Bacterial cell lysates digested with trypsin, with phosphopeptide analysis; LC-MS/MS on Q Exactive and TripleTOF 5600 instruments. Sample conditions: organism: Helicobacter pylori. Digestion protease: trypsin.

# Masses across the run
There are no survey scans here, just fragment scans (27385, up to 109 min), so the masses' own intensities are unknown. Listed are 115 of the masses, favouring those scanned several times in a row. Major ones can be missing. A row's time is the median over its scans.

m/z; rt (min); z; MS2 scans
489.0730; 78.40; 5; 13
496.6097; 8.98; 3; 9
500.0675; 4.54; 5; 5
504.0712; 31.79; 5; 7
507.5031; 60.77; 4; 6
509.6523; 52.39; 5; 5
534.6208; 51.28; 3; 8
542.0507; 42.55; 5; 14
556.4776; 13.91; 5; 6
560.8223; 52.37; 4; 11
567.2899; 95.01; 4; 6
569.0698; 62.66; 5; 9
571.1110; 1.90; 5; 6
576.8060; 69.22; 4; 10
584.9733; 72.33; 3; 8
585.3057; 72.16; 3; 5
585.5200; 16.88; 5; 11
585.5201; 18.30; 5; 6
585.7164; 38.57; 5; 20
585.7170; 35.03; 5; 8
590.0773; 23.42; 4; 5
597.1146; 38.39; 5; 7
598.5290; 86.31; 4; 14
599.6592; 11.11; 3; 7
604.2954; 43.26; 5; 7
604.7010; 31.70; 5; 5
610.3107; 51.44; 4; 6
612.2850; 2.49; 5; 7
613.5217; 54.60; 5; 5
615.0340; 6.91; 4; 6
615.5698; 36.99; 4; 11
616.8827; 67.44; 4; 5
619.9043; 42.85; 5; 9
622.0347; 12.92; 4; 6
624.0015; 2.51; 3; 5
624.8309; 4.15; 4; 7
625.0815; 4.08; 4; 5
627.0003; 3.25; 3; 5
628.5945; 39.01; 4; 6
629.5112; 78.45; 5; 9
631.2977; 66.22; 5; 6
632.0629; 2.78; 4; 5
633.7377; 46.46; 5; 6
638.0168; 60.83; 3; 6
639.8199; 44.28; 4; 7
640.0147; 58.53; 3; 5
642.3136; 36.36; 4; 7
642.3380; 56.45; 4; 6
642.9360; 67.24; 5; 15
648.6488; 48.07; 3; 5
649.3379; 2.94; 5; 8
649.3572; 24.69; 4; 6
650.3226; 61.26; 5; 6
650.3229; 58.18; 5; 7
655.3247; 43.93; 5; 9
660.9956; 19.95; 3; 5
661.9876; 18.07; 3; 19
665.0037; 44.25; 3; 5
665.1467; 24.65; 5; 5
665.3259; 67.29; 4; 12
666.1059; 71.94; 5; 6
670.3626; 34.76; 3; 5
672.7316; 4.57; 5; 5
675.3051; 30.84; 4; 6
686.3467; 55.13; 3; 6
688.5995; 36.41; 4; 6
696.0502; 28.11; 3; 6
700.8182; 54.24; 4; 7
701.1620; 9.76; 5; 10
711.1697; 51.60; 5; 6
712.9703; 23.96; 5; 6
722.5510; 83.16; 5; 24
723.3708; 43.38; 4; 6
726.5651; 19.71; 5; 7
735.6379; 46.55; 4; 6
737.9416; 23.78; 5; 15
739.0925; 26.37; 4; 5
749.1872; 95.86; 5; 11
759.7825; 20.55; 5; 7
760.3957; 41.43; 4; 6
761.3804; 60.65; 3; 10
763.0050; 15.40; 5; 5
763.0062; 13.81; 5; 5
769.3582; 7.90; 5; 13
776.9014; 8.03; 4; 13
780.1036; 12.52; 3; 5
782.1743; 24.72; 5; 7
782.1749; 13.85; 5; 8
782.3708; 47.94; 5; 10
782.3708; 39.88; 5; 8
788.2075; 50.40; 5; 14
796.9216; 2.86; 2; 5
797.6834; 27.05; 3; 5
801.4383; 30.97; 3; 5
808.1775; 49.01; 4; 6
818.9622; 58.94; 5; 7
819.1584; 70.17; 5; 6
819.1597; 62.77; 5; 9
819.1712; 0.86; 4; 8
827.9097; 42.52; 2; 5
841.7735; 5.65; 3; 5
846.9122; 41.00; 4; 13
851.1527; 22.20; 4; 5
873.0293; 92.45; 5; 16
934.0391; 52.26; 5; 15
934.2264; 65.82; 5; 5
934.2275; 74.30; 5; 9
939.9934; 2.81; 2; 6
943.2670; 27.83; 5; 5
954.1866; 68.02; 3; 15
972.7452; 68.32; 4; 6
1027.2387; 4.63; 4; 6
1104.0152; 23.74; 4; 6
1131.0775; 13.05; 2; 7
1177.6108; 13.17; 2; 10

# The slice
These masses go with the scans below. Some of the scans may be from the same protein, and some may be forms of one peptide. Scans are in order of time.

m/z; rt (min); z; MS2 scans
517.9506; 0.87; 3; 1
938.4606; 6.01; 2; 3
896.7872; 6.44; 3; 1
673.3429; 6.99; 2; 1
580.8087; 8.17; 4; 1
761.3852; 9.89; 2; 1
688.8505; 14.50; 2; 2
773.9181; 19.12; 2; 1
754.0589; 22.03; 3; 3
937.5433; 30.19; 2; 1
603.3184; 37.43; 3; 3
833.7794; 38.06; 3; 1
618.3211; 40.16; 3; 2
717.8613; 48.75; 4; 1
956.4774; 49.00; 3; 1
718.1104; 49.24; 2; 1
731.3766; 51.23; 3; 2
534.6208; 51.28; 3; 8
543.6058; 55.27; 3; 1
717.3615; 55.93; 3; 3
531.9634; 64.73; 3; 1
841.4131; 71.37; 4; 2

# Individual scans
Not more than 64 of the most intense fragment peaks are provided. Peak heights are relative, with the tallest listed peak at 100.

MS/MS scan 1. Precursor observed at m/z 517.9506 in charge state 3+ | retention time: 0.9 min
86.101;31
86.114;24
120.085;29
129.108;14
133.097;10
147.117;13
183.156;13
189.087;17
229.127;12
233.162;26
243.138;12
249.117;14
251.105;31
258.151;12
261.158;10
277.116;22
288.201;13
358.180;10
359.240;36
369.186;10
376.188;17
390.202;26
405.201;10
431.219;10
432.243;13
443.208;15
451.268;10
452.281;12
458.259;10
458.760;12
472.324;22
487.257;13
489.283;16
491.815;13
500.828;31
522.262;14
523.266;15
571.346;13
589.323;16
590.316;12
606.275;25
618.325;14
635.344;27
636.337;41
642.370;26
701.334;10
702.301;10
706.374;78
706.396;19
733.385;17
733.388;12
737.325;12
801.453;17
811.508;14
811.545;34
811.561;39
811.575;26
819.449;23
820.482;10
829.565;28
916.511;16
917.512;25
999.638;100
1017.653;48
Peak annotations: 233.162 is a2, 261.158 is b2, 376.188 is int. FEV, 390.202 is b3, 458.259 is y4-CH4SO, 458.760 is y8(2+), 522.262 is y4, 571.346 is y5-CH4SO, 618.325 is b5-H2O, 635.344 is y5, 636.337 is b5, 706.374 is y6, 733.388 is b6, 801.453 is y7-H2O, 819.449 is y7, 916.511 is y8, 917.512 is b8
Rank 1: LFEVFPLALM(+15.99)VEK
Estimated confidence: high, 99%

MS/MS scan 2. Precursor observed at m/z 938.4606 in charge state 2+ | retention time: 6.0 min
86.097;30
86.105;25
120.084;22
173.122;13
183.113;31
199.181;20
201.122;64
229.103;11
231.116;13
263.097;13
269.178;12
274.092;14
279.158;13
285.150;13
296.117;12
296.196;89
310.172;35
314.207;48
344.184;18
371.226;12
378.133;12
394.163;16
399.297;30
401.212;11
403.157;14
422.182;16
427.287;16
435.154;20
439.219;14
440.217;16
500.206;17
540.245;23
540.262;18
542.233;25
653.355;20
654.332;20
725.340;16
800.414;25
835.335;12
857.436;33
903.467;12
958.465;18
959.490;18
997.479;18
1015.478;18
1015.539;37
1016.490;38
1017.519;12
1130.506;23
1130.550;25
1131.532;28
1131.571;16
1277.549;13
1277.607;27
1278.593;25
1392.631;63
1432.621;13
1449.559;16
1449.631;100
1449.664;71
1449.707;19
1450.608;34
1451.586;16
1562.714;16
Peak annotations: no ion series assigned
Rank 1: no peptide assigned

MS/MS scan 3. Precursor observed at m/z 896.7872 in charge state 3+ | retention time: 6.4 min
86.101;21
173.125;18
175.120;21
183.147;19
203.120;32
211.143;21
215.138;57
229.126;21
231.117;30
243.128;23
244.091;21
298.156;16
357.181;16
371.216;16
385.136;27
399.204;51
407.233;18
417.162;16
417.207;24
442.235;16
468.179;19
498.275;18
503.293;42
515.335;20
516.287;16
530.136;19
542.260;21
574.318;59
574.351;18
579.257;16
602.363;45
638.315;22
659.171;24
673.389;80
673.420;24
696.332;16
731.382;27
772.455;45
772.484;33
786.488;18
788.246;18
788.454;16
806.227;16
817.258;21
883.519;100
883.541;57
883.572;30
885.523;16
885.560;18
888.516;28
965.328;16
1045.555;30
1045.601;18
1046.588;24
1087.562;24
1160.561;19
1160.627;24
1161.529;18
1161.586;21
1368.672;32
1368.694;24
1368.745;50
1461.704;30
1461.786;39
Peak annotations: 175.120 is y1, 203.120 is a2, 231.117 is b2, 357.181 is int. PATS, 399.204 is b4-H2O, 498.275 is b5-H2O, 515.335 is y4, 516.287 is b5, 542.260 is int. PATSAN, 602.363 is y5, 731.382 is y13(2+), 772.455 is y7, 885.560 is y8, 1045.601 is y9, 1160.627 is y10, 1461.786 is y13
Rank 1: MVVSVPATSANLGPGFDC(+57.02)LGLSLNLR
Estimated confidence: fairly high, 90%

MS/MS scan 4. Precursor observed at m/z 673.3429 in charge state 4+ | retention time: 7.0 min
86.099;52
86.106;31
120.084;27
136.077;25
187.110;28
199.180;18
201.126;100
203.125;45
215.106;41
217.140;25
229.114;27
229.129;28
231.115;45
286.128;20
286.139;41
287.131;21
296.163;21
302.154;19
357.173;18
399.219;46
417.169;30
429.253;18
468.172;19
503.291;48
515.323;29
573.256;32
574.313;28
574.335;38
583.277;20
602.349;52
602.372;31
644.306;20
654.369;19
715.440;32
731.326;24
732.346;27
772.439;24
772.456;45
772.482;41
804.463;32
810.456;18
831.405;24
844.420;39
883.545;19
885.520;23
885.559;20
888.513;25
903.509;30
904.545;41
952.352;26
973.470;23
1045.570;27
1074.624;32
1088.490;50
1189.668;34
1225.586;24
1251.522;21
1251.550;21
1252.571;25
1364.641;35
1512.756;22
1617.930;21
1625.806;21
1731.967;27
Peak annotations: 86.099 is L/I immonium, 231.115 is b2, 515.323 is y4, 602.372 is y5, 715.440 is y6, 772.456 is y7, 885.559 is y8, 1045.570 is y9, 1625.806 is b17-H2O
Rank 1: MVVSVPATSANLGPGFDC(+57.02)LGLSLNLR isolated at M+2
Estimated confidence: low, 50%
Next best: MVVSVPATSAN(+0.98)LGPGFDC(+57.02)LGLSLNLR isolated at M+1 (very low, 35%)
Either deamidation, or the instrument picked a heavier isotope.

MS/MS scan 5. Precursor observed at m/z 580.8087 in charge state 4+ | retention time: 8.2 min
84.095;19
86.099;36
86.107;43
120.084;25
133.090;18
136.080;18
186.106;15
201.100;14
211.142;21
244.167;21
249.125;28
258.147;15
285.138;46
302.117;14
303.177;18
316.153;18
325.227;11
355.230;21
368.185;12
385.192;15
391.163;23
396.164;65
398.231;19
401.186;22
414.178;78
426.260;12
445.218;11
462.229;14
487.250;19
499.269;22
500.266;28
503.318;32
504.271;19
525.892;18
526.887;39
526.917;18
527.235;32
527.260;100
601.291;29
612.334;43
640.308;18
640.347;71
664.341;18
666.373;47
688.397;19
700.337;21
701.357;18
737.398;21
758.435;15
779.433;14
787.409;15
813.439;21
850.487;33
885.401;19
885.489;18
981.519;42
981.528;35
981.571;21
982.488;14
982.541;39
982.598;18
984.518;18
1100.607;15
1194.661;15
Peak annotations: 86.099 is L/I immonium, 285.138 is b2, 391.163 is int. FEN, 396.164 is b3-H2O, 398.231 is y6-H2O(2+), 414.178 is b3, 499.269 is a4, 503.318 is y4, 527.260 is b4, 640.347 is b5, 666.373 is y5, 737.398 is b6, 813.439 is y6, 850.487 is b7, 981.528 is y8, 1194.661 is y10
Rank 1: HFEIIPLFENVPAFYDLKK
Estimated confidence: medium, 65%
Next best: HFEIIPIFENVPAFYDLKK (very low, 30%)
Mass alone cannot separate the I and L versions.

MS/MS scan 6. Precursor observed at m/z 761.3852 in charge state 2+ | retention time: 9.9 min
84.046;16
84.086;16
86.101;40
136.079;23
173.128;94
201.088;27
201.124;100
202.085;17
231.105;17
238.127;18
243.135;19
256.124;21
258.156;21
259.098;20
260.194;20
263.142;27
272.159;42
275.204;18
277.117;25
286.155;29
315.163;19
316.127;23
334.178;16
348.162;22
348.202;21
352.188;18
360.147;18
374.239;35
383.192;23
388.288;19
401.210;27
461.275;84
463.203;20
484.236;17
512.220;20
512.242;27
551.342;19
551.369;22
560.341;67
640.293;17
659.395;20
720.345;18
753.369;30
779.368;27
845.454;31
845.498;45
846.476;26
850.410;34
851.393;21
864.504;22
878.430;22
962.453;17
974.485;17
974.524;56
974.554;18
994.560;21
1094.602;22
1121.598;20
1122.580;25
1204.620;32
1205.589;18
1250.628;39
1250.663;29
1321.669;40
Peak annotations: 173.128 is a2, 201.124 is b2, 260.194 is y2, 272.159 is b3, 315.163 is int. SNL, 374.239 is y3, 383.192 is b4-H2O, 401.210 is b4, 461.275 is y4, 560.341 is y5, 845.498 is y7, 962.453 is b8, 974.524 is y8, 1121.598 is y9, 1250.628 is y10, 1321.669 is y11
Rank 1: SLAEFEWVVSNLK
Estimated confidence: fairly high, 90%

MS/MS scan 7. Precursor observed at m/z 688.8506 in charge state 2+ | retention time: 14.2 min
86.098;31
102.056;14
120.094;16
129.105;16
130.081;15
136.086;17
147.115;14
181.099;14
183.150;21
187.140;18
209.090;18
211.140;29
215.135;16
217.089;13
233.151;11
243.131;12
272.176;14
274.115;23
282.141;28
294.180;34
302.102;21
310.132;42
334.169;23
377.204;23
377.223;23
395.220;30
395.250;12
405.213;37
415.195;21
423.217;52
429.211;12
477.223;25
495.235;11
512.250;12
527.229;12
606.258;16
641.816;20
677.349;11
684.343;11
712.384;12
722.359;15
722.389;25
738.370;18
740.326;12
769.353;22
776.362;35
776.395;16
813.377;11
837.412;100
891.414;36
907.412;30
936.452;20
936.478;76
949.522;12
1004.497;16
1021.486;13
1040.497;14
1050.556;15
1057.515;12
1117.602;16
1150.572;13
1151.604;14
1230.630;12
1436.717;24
Peak annotations: 86.098 is L/I immonium, 102.056 is a1, 147.115 is y1, 209.090 is b2-H2O, 294.180 is y2, 405.213 is y3-H2O, 415.195 is int. DWL, 423.217 is y3, 429.211 is int. WLE, 722.389 is y5, 837.412 is y6, 936.478 is y7, 1230.630 is y10-NH3
Rank 1: EPTLVDWLEFK
Estimated confidence: high, 99%

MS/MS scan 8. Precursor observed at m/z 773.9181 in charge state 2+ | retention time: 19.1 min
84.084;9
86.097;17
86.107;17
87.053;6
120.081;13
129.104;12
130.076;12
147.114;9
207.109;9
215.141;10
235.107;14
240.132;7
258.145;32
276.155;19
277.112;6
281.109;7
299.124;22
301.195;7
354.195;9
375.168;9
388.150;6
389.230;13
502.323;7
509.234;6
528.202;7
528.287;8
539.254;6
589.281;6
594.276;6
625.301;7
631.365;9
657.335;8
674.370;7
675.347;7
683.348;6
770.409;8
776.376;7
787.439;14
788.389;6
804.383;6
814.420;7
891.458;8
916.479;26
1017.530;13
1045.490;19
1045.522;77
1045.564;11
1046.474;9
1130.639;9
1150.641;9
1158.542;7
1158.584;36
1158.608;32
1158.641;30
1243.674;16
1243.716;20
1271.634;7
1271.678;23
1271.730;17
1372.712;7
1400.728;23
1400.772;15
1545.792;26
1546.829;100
Peak annotations: 86.097 is L/I immonium, 120.081 is F immonium, 147.114 is y1, 258.145 is y2-H2O, 276.155 is y2, 502.323 is y4, 631.365 is y5, 657.335 is b6-NH3, 674.370 is b6, 770.409 is b7-NH3, 787.439 is b7, 916.479 is b8, 1017.530 is a9, 1045.522 is b9, 1158.608 is b10, 1158.641 is y9, 1271.678 is b11, 1400.728 is b12, 1400.772 is y11-H2O
Rank 1: AGIFERLEELIEK
Estimated confidence: high, 98%

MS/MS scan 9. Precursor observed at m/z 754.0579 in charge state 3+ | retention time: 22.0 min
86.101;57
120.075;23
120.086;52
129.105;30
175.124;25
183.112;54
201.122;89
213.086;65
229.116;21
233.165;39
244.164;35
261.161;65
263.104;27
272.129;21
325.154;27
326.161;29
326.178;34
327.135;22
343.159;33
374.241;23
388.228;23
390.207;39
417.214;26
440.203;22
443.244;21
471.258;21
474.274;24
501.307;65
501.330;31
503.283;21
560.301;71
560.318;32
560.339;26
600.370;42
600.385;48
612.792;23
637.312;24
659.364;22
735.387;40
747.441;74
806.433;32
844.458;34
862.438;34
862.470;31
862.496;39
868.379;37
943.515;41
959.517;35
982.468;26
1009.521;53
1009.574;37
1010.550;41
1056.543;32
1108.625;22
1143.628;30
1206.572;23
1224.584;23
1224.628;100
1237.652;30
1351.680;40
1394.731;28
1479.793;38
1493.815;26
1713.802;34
Peak annotations: 201.122 is a2, 229.116 is b2, 272.129 is y2-NH3, 325.154 is b3-H2O, 343.159 is b3, 388.228 is y3, 440.203 is b4, 501.307 is y4, 600.385 is y5, 747.441 is y6, 844.458 is y7-H2O, 862.470 is y7, 959.517 is y16(2+), 1009.521 is y8, 1108.625 is y9, 1237.652 is y10, 1351.680 is y11, 1479.793 is y12
Rank 1: EVNPDIIKNEVFDFVIVNR
Estimated confidence: fairly high, 90%

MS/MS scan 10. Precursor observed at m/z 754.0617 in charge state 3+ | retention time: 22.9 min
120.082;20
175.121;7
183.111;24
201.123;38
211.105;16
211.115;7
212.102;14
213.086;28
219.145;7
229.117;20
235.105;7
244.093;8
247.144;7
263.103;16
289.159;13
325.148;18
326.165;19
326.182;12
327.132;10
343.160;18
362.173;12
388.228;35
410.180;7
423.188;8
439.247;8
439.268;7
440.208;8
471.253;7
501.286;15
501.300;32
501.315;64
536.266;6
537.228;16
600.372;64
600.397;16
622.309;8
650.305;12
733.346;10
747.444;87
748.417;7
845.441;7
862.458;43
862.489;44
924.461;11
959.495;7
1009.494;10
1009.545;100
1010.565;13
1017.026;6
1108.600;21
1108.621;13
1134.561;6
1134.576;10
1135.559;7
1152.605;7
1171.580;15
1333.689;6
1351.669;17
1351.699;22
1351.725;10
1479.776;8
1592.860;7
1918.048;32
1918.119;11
The same precursor as scan 9. Recurring here: that scan's y3, y4, y5, y6, y7, y9, y11 and y12.
Peak annotations: 120.082 is F immonium, 175.121 is y1, 201.123 is a2, 211.105 is b2-H2O, 212.102 is int. NP, 213.086 is int. PD, 229.117 is b2, 235.105 is int. FD-CO, 244.093 is int. NE, 247.144 is int. VF, 263.103 is int. FD, 289.159 is y2, 325.148 is b3-H2O, 343.160 is b3, 388.228 is y3, 423.188 is b4-NH3, 440.208 is b4, 471.253 is int. KNEV, 501.315 is y4, 537.228 is b5-H2O, 600.372 is y5, 650.305 is b6-H2O, 747.444 is y6, 845.441 is y7-NH3, 862.489 is y7, 1009.545 is y8, 1108.621 is y9, 1134.576 is b10-H2O, 1135.559 is b10-NH3, 1152.605 is b10, 1333.689 is y11-H2O, 1351.699 is y11, 1479.776 is y12, 1592.860 is y13, 1918.048 is y16
Rank 1: EVNPDIIKNEVFDFVIVNR
Estimated confidence: high, 99%

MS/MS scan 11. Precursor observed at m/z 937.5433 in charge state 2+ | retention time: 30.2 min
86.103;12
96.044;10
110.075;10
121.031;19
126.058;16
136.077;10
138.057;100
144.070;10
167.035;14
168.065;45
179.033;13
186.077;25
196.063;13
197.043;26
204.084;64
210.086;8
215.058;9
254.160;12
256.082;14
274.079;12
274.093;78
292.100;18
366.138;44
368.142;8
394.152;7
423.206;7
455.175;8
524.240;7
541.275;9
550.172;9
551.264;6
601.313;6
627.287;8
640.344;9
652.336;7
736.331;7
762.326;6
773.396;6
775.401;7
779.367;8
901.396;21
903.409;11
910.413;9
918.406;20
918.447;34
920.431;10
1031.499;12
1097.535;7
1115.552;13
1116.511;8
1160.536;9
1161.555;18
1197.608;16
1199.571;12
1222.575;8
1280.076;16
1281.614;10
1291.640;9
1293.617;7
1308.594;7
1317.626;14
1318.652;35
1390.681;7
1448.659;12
Peak annotations: 254.160 is b2, 652.336 is y5
Rank 1: RPIKSSELVVLNFPFK
Estimated confidence: very low, 30%

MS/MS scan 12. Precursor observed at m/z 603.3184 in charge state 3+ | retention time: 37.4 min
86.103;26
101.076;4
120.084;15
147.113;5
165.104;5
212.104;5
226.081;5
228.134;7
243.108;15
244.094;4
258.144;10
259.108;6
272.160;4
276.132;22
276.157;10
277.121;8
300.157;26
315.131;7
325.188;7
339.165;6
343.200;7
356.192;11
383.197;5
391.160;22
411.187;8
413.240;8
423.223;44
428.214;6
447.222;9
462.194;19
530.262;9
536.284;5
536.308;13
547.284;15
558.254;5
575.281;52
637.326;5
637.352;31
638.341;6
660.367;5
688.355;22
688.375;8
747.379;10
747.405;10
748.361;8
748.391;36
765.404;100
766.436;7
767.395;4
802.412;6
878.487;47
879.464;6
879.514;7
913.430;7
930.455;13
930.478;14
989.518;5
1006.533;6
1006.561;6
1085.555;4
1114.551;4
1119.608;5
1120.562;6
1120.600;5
Peak annotations: 120.084 is F immonium, 147.113 is y1, 228.134 is int. IN, 243.108 is int. NQ, 244.094 is int. QD, 258.144 is y2-H2O, 259.108 is b2-NH3, 276.132 is b2, 276.157 is y2, 300.157 is int. DAL, 315.131 is int. QDA, 325.188 is int. IQT-H2O, 343.200 is int. IQT, 356.192 is int. INQ, 391.160 is b3, 413.240 is int. DALI, 423.223 is y3, 428.214 is int. QDAL, 462.194 is b4, 536.308 is y4, 547.284 is a5, 558.254 is b5-NH3, 575.281 is b5, 637.352 is y5, 660.367 is a6, 688.375 is b6, 747.405 is y6-H2O, 748.391 is y6-NH3, 765.404 is y6, 802.412 is b7, 878.487 is y7, 913.430 is b8-NH3, 930.478 is b8, 989.518 is y8-NH3, 1006.561 is y8, 1120.600 is y9
Rank 1: FQDALINQIQTIFEK
Estimated confidence: high, 99%

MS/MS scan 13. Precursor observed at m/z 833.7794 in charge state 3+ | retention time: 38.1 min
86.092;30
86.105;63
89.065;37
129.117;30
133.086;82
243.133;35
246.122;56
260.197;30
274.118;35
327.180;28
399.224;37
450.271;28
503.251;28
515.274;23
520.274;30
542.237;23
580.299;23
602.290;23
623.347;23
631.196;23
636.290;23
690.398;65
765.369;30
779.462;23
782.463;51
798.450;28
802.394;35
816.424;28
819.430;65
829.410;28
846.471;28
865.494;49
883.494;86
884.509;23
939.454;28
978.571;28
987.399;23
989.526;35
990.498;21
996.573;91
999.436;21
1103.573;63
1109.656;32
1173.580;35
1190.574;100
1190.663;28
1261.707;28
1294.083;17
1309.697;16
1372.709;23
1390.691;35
Peak annotations: 243.133 is int. LE, 246.122 is a2, 260.197 is y2, 274.118 is b2, 503.251 is y4-NH3, 520.274 is y4, 690.398 is y6, 782.463 is b7, 802.394 is y7-NH3, 819.430 is y7, 865.494 is b8-H2O, 883.494 is b8, 978.571 is b9-H2O, 989.526 is y9, 996.573 is b9, 1103.573 is y10, 1109.656 is b10, 1173.580 is y11-NH3, 1390.691 is y13
Rank 1: C(+57.02)LKPLGITLLEASNGLEGLEMLK
Estimated confidence: high, 99%

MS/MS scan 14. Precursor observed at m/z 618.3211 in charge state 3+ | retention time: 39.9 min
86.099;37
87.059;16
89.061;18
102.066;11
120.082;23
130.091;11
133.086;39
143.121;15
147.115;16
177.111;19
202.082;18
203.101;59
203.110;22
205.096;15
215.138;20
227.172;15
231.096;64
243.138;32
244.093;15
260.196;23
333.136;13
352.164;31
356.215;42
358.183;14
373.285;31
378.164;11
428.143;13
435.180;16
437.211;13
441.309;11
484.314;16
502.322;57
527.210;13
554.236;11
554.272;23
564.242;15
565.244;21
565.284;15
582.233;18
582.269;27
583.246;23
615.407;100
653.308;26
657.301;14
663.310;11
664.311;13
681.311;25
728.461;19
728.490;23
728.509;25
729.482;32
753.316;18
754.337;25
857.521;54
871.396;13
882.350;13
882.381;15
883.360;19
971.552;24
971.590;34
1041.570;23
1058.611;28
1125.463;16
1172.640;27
Peak annotations: 86.099 is L/I immonium, 120.082 is F immonium, 147.115 is y1, 202.082 is int. NS, 203.101 is a2, 205.096 is int. FG, 231.096 is b2, 244.093 is int. NE, 260.196 is y2, 352.164 is int. FGF, 356.215 is int. ELL, 373.285 is y3, 378.164 is b3, 435.180 is b4, 484.314 is y4-H2O, 502.322 is y4, 564.242 is b5-H2O, 615.407 is y5, 663.310 is b6-H2O, 681.311 is b6, 728.490 is y6, 857.521 is y7, 971.590 is y8, 1041.570 is y9-NH3, 1058.611 is y9, 1125.463 is b10, 1172.640 is y10
Rank 1: TEFGFVNSNELLEILK
Estimated confidence: high, 99%

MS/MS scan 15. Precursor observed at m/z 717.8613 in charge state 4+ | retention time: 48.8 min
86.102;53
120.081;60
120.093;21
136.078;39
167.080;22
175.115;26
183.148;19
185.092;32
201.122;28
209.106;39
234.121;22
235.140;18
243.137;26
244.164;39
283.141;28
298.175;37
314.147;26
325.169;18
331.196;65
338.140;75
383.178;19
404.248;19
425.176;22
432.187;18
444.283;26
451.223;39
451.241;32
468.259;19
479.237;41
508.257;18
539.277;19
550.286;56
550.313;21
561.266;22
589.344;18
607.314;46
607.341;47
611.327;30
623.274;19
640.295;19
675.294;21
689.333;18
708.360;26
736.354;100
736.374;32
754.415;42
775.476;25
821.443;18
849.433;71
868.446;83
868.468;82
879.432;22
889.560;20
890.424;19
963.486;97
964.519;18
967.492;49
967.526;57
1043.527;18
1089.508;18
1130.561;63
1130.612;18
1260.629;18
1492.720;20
Peak annotations: 120.081 is F immonium, 136.078 is Y immonium, 167.080 is int. SP-H2O, 185.092 is int. SP, 201.122 is int. LS, 209.106 is b2, 244.164 is y2, 298.175 is int. PLS, 331.196 is y3, 338.140 is b3, 444.283 is y4, 451.223 is b4, 550.286 is b5, 589.344 is y5-H2O, 607.314 is b6, 607.341 is y5, 708.360 is a7, 736.354 is b7, 754.415 is y6, 821.443 is a8, 849.433 is b8, 868.446 is y7, 963.486 is b9, 967.526 is y8, 1043.527 is b10-NH3, 1130.561 is y9, 1260.629 is y10-NH3
Rank 1: AHELVGEINPLSPSFFYVNFYLSPK
Estimated confidence: medium, 65%
Next best: AHEIVGEINPLSPSFFYVNFYLSPK (very low, 30%)
Mass alone cannot separate the I and L versions.

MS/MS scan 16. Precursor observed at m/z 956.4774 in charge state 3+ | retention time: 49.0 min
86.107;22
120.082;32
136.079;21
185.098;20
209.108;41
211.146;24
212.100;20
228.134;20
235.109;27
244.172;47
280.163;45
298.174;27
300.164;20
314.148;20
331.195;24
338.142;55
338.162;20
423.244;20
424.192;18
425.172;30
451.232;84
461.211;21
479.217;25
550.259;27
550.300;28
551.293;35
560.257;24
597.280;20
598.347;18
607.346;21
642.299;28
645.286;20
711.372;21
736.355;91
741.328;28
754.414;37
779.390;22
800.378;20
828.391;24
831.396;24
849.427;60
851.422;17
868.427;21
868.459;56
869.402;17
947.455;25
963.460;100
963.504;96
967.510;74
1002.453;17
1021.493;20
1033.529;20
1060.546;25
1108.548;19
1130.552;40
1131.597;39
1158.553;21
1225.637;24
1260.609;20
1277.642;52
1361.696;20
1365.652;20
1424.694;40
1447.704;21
Peak annotations: 120.082 is F immonium, 331.195 is y3, 338.142 is b3, 451.232 is b4, 550.300 is b5, 607.346 is y5, 736.355 is b7, 754.414 is y6, 851.422 is y7-NH3, 868.459 is y7, 963.504 is b9, 1060.546 is b10, 1260.609 is b22-NH3(2+)
Rank 1: AHELVGEINPLNPSFFYANFYLSPK
Estimated confidence: fairly high, 90%

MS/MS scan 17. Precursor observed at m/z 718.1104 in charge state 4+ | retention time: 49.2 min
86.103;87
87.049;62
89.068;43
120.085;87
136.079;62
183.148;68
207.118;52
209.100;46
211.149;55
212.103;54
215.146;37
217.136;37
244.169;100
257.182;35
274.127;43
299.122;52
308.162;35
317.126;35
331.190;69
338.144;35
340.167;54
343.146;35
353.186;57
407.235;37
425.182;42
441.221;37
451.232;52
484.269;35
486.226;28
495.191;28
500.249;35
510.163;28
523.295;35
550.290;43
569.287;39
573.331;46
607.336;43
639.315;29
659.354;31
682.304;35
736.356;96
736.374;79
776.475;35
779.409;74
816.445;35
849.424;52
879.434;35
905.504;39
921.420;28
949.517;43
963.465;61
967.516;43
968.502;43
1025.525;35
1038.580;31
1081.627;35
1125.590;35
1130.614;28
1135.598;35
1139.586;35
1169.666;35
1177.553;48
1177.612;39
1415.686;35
Peak annotations: 209.100 is b2, 244.169 is y2, 331.190 is y3, 338.144 is b3, 451.232 is b4, 484.269 is y8(2+), 550.290 is b5, 607.336 is y5, 639.315 is y10(2+), 736.356 is b7, 849.424 is b8, 949.517 is y8-H2O, 963.465 is b9, 967.516 is y8
Rank 1: AHELVGEINPLSPSFFYVNFYLSPK isolated at M+1
Estimated confidence: medium, 80%
Next best: AHELVGEINPLNPSFFYANFYLSPK isolated at M+2 (very low, 10%)
More than one peptide fits the precursor and some of the fragments.

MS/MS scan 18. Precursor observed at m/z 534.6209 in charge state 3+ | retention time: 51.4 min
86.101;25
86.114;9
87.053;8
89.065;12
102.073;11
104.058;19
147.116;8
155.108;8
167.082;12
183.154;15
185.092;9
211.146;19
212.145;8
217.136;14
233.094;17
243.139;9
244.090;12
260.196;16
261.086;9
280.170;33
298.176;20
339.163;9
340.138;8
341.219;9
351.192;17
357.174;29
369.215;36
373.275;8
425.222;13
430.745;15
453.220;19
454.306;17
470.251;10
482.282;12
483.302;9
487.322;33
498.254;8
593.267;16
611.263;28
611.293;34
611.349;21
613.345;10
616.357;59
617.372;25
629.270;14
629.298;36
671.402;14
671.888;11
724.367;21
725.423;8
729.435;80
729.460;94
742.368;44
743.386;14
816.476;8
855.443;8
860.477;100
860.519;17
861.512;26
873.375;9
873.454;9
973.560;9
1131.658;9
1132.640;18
Peak annotations: 233.094 is a2, 244.090 is int. EN, 260.196 is y2, 261.086 is b2, 298.176 is int. PLS, 339.163 is int. LEN-H2O, 340.138 is b3-H2O, 357.174 is int. LEN, 373.275 is y3, 430.745 is y7(2+), 453.220 is b4-H2O, 487.322 is y4, 611.293 is b6-H2O, 616.357 is y5, 629.298 is b6, 671.402 is y12(2+), 724.367 is b7-H2O, 729.460 is y6, 742.368 is b7, 860.477 is y7, 973.560 is y8, 1131.658 is y10
Rank 1: EMPLSAIMLENLLK
Estimated confidence: high, 99%

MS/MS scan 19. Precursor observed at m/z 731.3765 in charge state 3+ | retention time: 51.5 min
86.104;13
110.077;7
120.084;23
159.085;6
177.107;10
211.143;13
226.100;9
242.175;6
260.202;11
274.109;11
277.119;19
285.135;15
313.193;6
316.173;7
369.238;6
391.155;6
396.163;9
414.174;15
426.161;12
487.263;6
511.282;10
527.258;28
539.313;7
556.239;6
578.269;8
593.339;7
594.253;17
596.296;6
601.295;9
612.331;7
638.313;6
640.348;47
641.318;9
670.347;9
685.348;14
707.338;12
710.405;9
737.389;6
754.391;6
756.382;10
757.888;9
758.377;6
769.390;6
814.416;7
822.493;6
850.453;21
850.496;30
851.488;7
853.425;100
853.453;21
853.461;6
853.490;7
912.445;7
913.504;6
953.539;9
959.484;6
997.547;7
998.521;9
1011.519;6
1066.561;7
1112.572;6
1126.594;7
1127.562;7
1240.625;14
Peak annotations: 260.202 is y2, 285.135 is b2, 396.163 is b3-H2O, 414.174 is b3, 426.161 is int. FYD, 527.258 is b4, 594.253 is int. PAFYD, 601.295 is int. PLFEN, 640.348 is b5, 670.347 is b11(2+), 685.348 is y5, 707.338 is int. PAFYDL, 737.389 is b6, 754.391 is b13(2+), 756.382 is y6, 850.496 is b7, 853.453 is y7, 997.547 is b8, 1066.561 is y9, 1126.594 is b9, 1240.625 is b10
Rank 1: HFEIIPLFENVPAFYDLK
Estimated confidence: medium, 65%
Next best: HFEIIPIFENVPAFYDLK (very low, 30%)
Mass alone cannot separate the I and L versions.

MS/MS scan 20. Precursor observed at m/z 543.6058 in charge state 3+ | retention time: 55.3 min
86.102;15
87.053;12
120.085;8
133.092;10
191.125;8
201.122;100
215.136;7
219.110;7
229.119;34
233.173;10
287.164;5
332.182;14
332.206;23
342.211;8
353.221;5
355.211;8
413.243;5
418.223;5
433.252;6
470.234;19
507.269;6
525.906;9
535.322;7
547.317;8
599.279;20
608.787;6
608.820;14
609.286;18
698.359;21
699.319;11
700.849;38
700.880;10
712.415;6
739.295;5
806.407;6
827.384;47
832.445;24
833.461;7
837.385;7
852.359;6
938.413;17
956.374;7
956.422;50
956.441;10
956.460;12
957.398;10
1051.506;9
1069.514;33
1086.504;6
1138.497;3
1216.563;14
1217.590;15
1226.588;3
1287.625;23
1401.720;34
Peak annotations: 201.122 is a2, 229.119 is b2, 355.211 is y3, 413.243 is b4, 470.234 is y4, 599.279 is y5, 608.787 is y10(2+), 698.359 is y6, 700.849 is y12(2+), 827.384 is y7, 938.413 is y8-H2O, 956.441 is y8, 1051.506 is y9-H2O, 1069.514 is y9, 1216.563 is y10, 1287.625 is y11
Rank 1: DILAFLEEVEN(+0.98)HAK
Estimated confidence: high, 98%

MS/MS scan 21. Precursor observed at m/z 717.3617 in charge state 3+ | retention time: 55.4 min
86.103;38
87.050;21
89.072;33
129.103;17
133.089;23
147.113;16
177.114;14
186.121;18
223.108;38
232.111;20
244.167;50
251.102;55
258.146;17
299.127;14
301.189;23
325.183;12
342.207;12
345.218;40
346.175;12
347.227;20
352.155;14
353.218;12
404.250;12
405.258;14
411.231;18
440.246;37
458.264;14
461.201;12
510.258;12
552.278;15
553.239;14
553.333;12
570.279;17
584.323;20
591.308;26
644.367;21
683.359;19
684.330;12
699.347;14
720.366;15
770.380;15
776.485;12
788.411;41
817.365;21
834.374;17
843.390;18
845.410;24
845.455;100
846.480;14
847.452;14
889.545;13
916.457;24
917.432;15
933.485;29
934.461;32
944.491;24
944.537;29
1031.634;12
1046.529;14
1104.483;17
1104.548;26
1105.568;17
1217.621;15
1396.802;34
Peak annotations: 129.103 is y1-H2O, 147.113 is y1, 223.108 is a2, 244.167 is y2, 251.102 is b2, 345.218 is y3, 346.175 is b3-H2O, 461.201 is b4-NH3, 591.308 is b5, 644.367 is y5, 720.366 is b6, 817.365 is b7-NH3, 845.455 is y8, 916.457 is b8-NH3, 933.485 is b8, 944.537 is y9, 1104.548 is y10, 1217.621 is y11
Rank 1: SYLNLENVLC(+57.02)VGGSWLTPK
Estimated confidence: high, 99%

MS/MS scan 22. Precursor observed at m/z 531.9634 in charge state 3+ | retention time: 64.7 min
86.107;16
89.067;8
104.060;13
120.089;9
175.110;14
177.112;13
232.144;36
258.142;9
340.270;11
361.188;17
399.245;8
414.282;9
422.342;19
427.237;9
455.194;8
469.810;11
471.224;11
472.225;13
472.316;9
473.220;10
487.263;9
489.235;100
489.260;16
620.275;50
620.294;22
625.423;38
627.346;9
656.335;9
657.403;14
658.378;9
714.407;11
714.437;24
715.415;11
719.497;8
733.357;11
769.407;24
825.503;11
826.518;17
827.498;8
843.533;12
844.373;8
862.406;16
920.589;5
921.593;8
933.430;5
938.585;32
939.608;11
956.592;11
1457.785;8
Peak annotations: no ion series assigned
Rank 1: no peptide assigned

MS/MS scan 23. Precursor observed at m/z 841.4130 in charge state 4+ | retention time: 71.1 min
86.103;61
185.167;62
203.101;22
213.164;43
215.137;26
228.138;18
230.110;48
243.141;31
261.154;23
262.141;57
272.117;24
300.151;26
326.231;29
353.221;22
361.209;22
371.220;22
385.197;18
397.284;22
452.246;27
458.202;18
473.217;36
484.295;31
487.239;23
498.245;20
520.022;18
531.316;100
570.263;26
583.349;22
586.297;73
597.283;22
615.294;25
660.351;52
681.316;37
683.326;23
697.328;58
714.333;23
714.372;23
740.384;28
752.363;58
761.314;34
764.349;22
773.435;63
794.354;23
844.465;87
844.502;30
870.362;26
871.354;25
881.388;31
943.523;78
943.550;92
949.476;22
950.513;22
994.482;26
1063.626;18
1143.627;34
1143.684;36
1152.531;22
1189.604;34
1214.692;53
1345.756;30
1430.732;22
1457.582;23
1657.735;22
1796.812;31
Peak annotations: 262.141 is y2, 361.209 is y3, 397.284 is int. IVAL, 473.217 is b4, 531.316 is y5, 586.297 is b5, 660.351 is y6, 697.328 is b6-NH3, 714.372 is b6, 773.435 is y7, 844.465 is y8, 943.550 is y9, 1143.627 is y22-H2O(2+), 1143.684 is y11, 1214.692 is y12, 1345.756 is y13, 1657.735 is b15-H2O
Rank 1: LMNNLQGQC(+57.02)TSNINSITQMASIVALEGLVDK
Estimated confidence: fairly high, 90%

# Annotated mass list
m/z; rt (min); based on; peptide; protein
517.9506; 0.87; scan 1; LFEVFPLALM(+15.99)VEK; fbp
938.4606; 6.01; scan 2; unknown; -
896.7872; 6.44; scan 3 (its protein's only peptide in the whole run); MVVSVPATSANLGPGFDC(+57.02)LGLSLNLR; thrB (rests on one peptide)
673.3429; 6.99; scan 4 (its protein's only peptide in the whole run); MVVSVPATSANLGPGFDC(+57.02)LGLSLNLR isolated at M+2 (uncertain); thrB (rests on one peptide)
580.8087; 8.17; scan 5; HFEIIPLFENVPAFYDLKK (I or L uncertain); Glycosyltransferase family 9 protein (A0A7K1P1Z3)
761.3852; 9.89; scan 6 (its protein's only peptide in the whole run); SLAEFEWVVSNLK; PDZ domain-containing protein (A0AAD1DAH0) (rests on one peptide)
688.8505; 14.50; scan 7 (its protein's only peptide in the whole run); EPTLVDWLEFK; Pseudouridine synthase (A0ABD7CCW5) (rests on one peptide)
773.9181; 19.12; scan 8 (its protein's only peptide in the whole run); AGIFERLEELIEK; NADH-ubiquinone oxidoreductase subunit E (A0A024C3Q2) (rests on one peptide)
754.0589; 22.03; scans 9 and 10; EVNPDIIKNEVFDFVIVNR; a variant or close relative of Cag pathogenicity island protein D (A0A238GUH8)
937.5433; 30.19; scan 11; RPIKSSELVVLNFPFK (only a guess); site-specific DNA-methyltransferase (adenine-specific) (A0AAE5NZL5), if the peptide is right
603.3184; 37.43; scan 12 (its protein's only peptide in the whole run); FQDALINQIQTIFEK; Neuraminyllactose-binding hemagglutinin (A0AB36S200) (rests on one peptide)
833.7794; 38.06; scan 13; C(+57.02)LKPLGITLLEASNGLEGLEMLK; histidine kinase (A0A7K1P1L9)
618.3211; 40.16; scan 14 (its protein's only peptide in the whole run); TEFGFVNSNELLEILK; Glycosyl transferase family 1 (A0ABD4B6P9) (rests on one peptide)
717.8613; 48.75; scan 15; AHELVGEINPLSPSFFYVNFYLSPK (I or L uncertain); psd
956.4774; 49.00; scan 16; AHELVGEINPLNPSFFYANFYLSPK; a variant or close relative of psd
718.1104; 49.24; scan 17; AHELVGEINPLSPSFFYVNFYLSPK isolated at M+1 (uncertain); psd, if the peptide is right
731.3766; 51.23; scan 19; HFEIIPLFENVPAFYDLK (I or L uncertain); Glycosyltransferase family 9 protein (A0A7K1P1Z3)
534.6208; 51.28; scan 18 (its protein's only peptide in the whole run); EMPLSAIMLENLLK; ubiX (rests on one peptide)
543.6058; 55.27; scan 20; DILAFLEEVEN(+0.98)HAK; gyrB
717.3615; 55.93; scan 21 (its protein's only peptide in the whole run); SYLNLENVLC(+57.02)VGGSWLTPK; 2-dehydro-3-deoxy-phosphogluconate aldolase (A0AAC8N0Y4) (rests on one peptide)
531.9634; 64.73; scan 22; unknown; -
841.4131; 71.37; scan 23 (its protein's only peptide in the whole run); LMNNLQGQC(+57.02)TSNINSITQMASIVALEGLVDK; a variant or close relative of Aminotransferase (A0AAW8XHL7) (rests on one peptide)

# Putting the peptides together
- Scans 5 and 19: 2 peptides of Glycosyltransferase family 9 protein (F7218_07760, A0A7K1P1Z3). These scans cover residues 50-68 of its 282 residues.
- Scans 15 and 16: 2 peptides of Phosphatidylserine decarboxylase proenzyme (psd, A0A377IP71) or of its close relatives. Scan 17 may belong here too.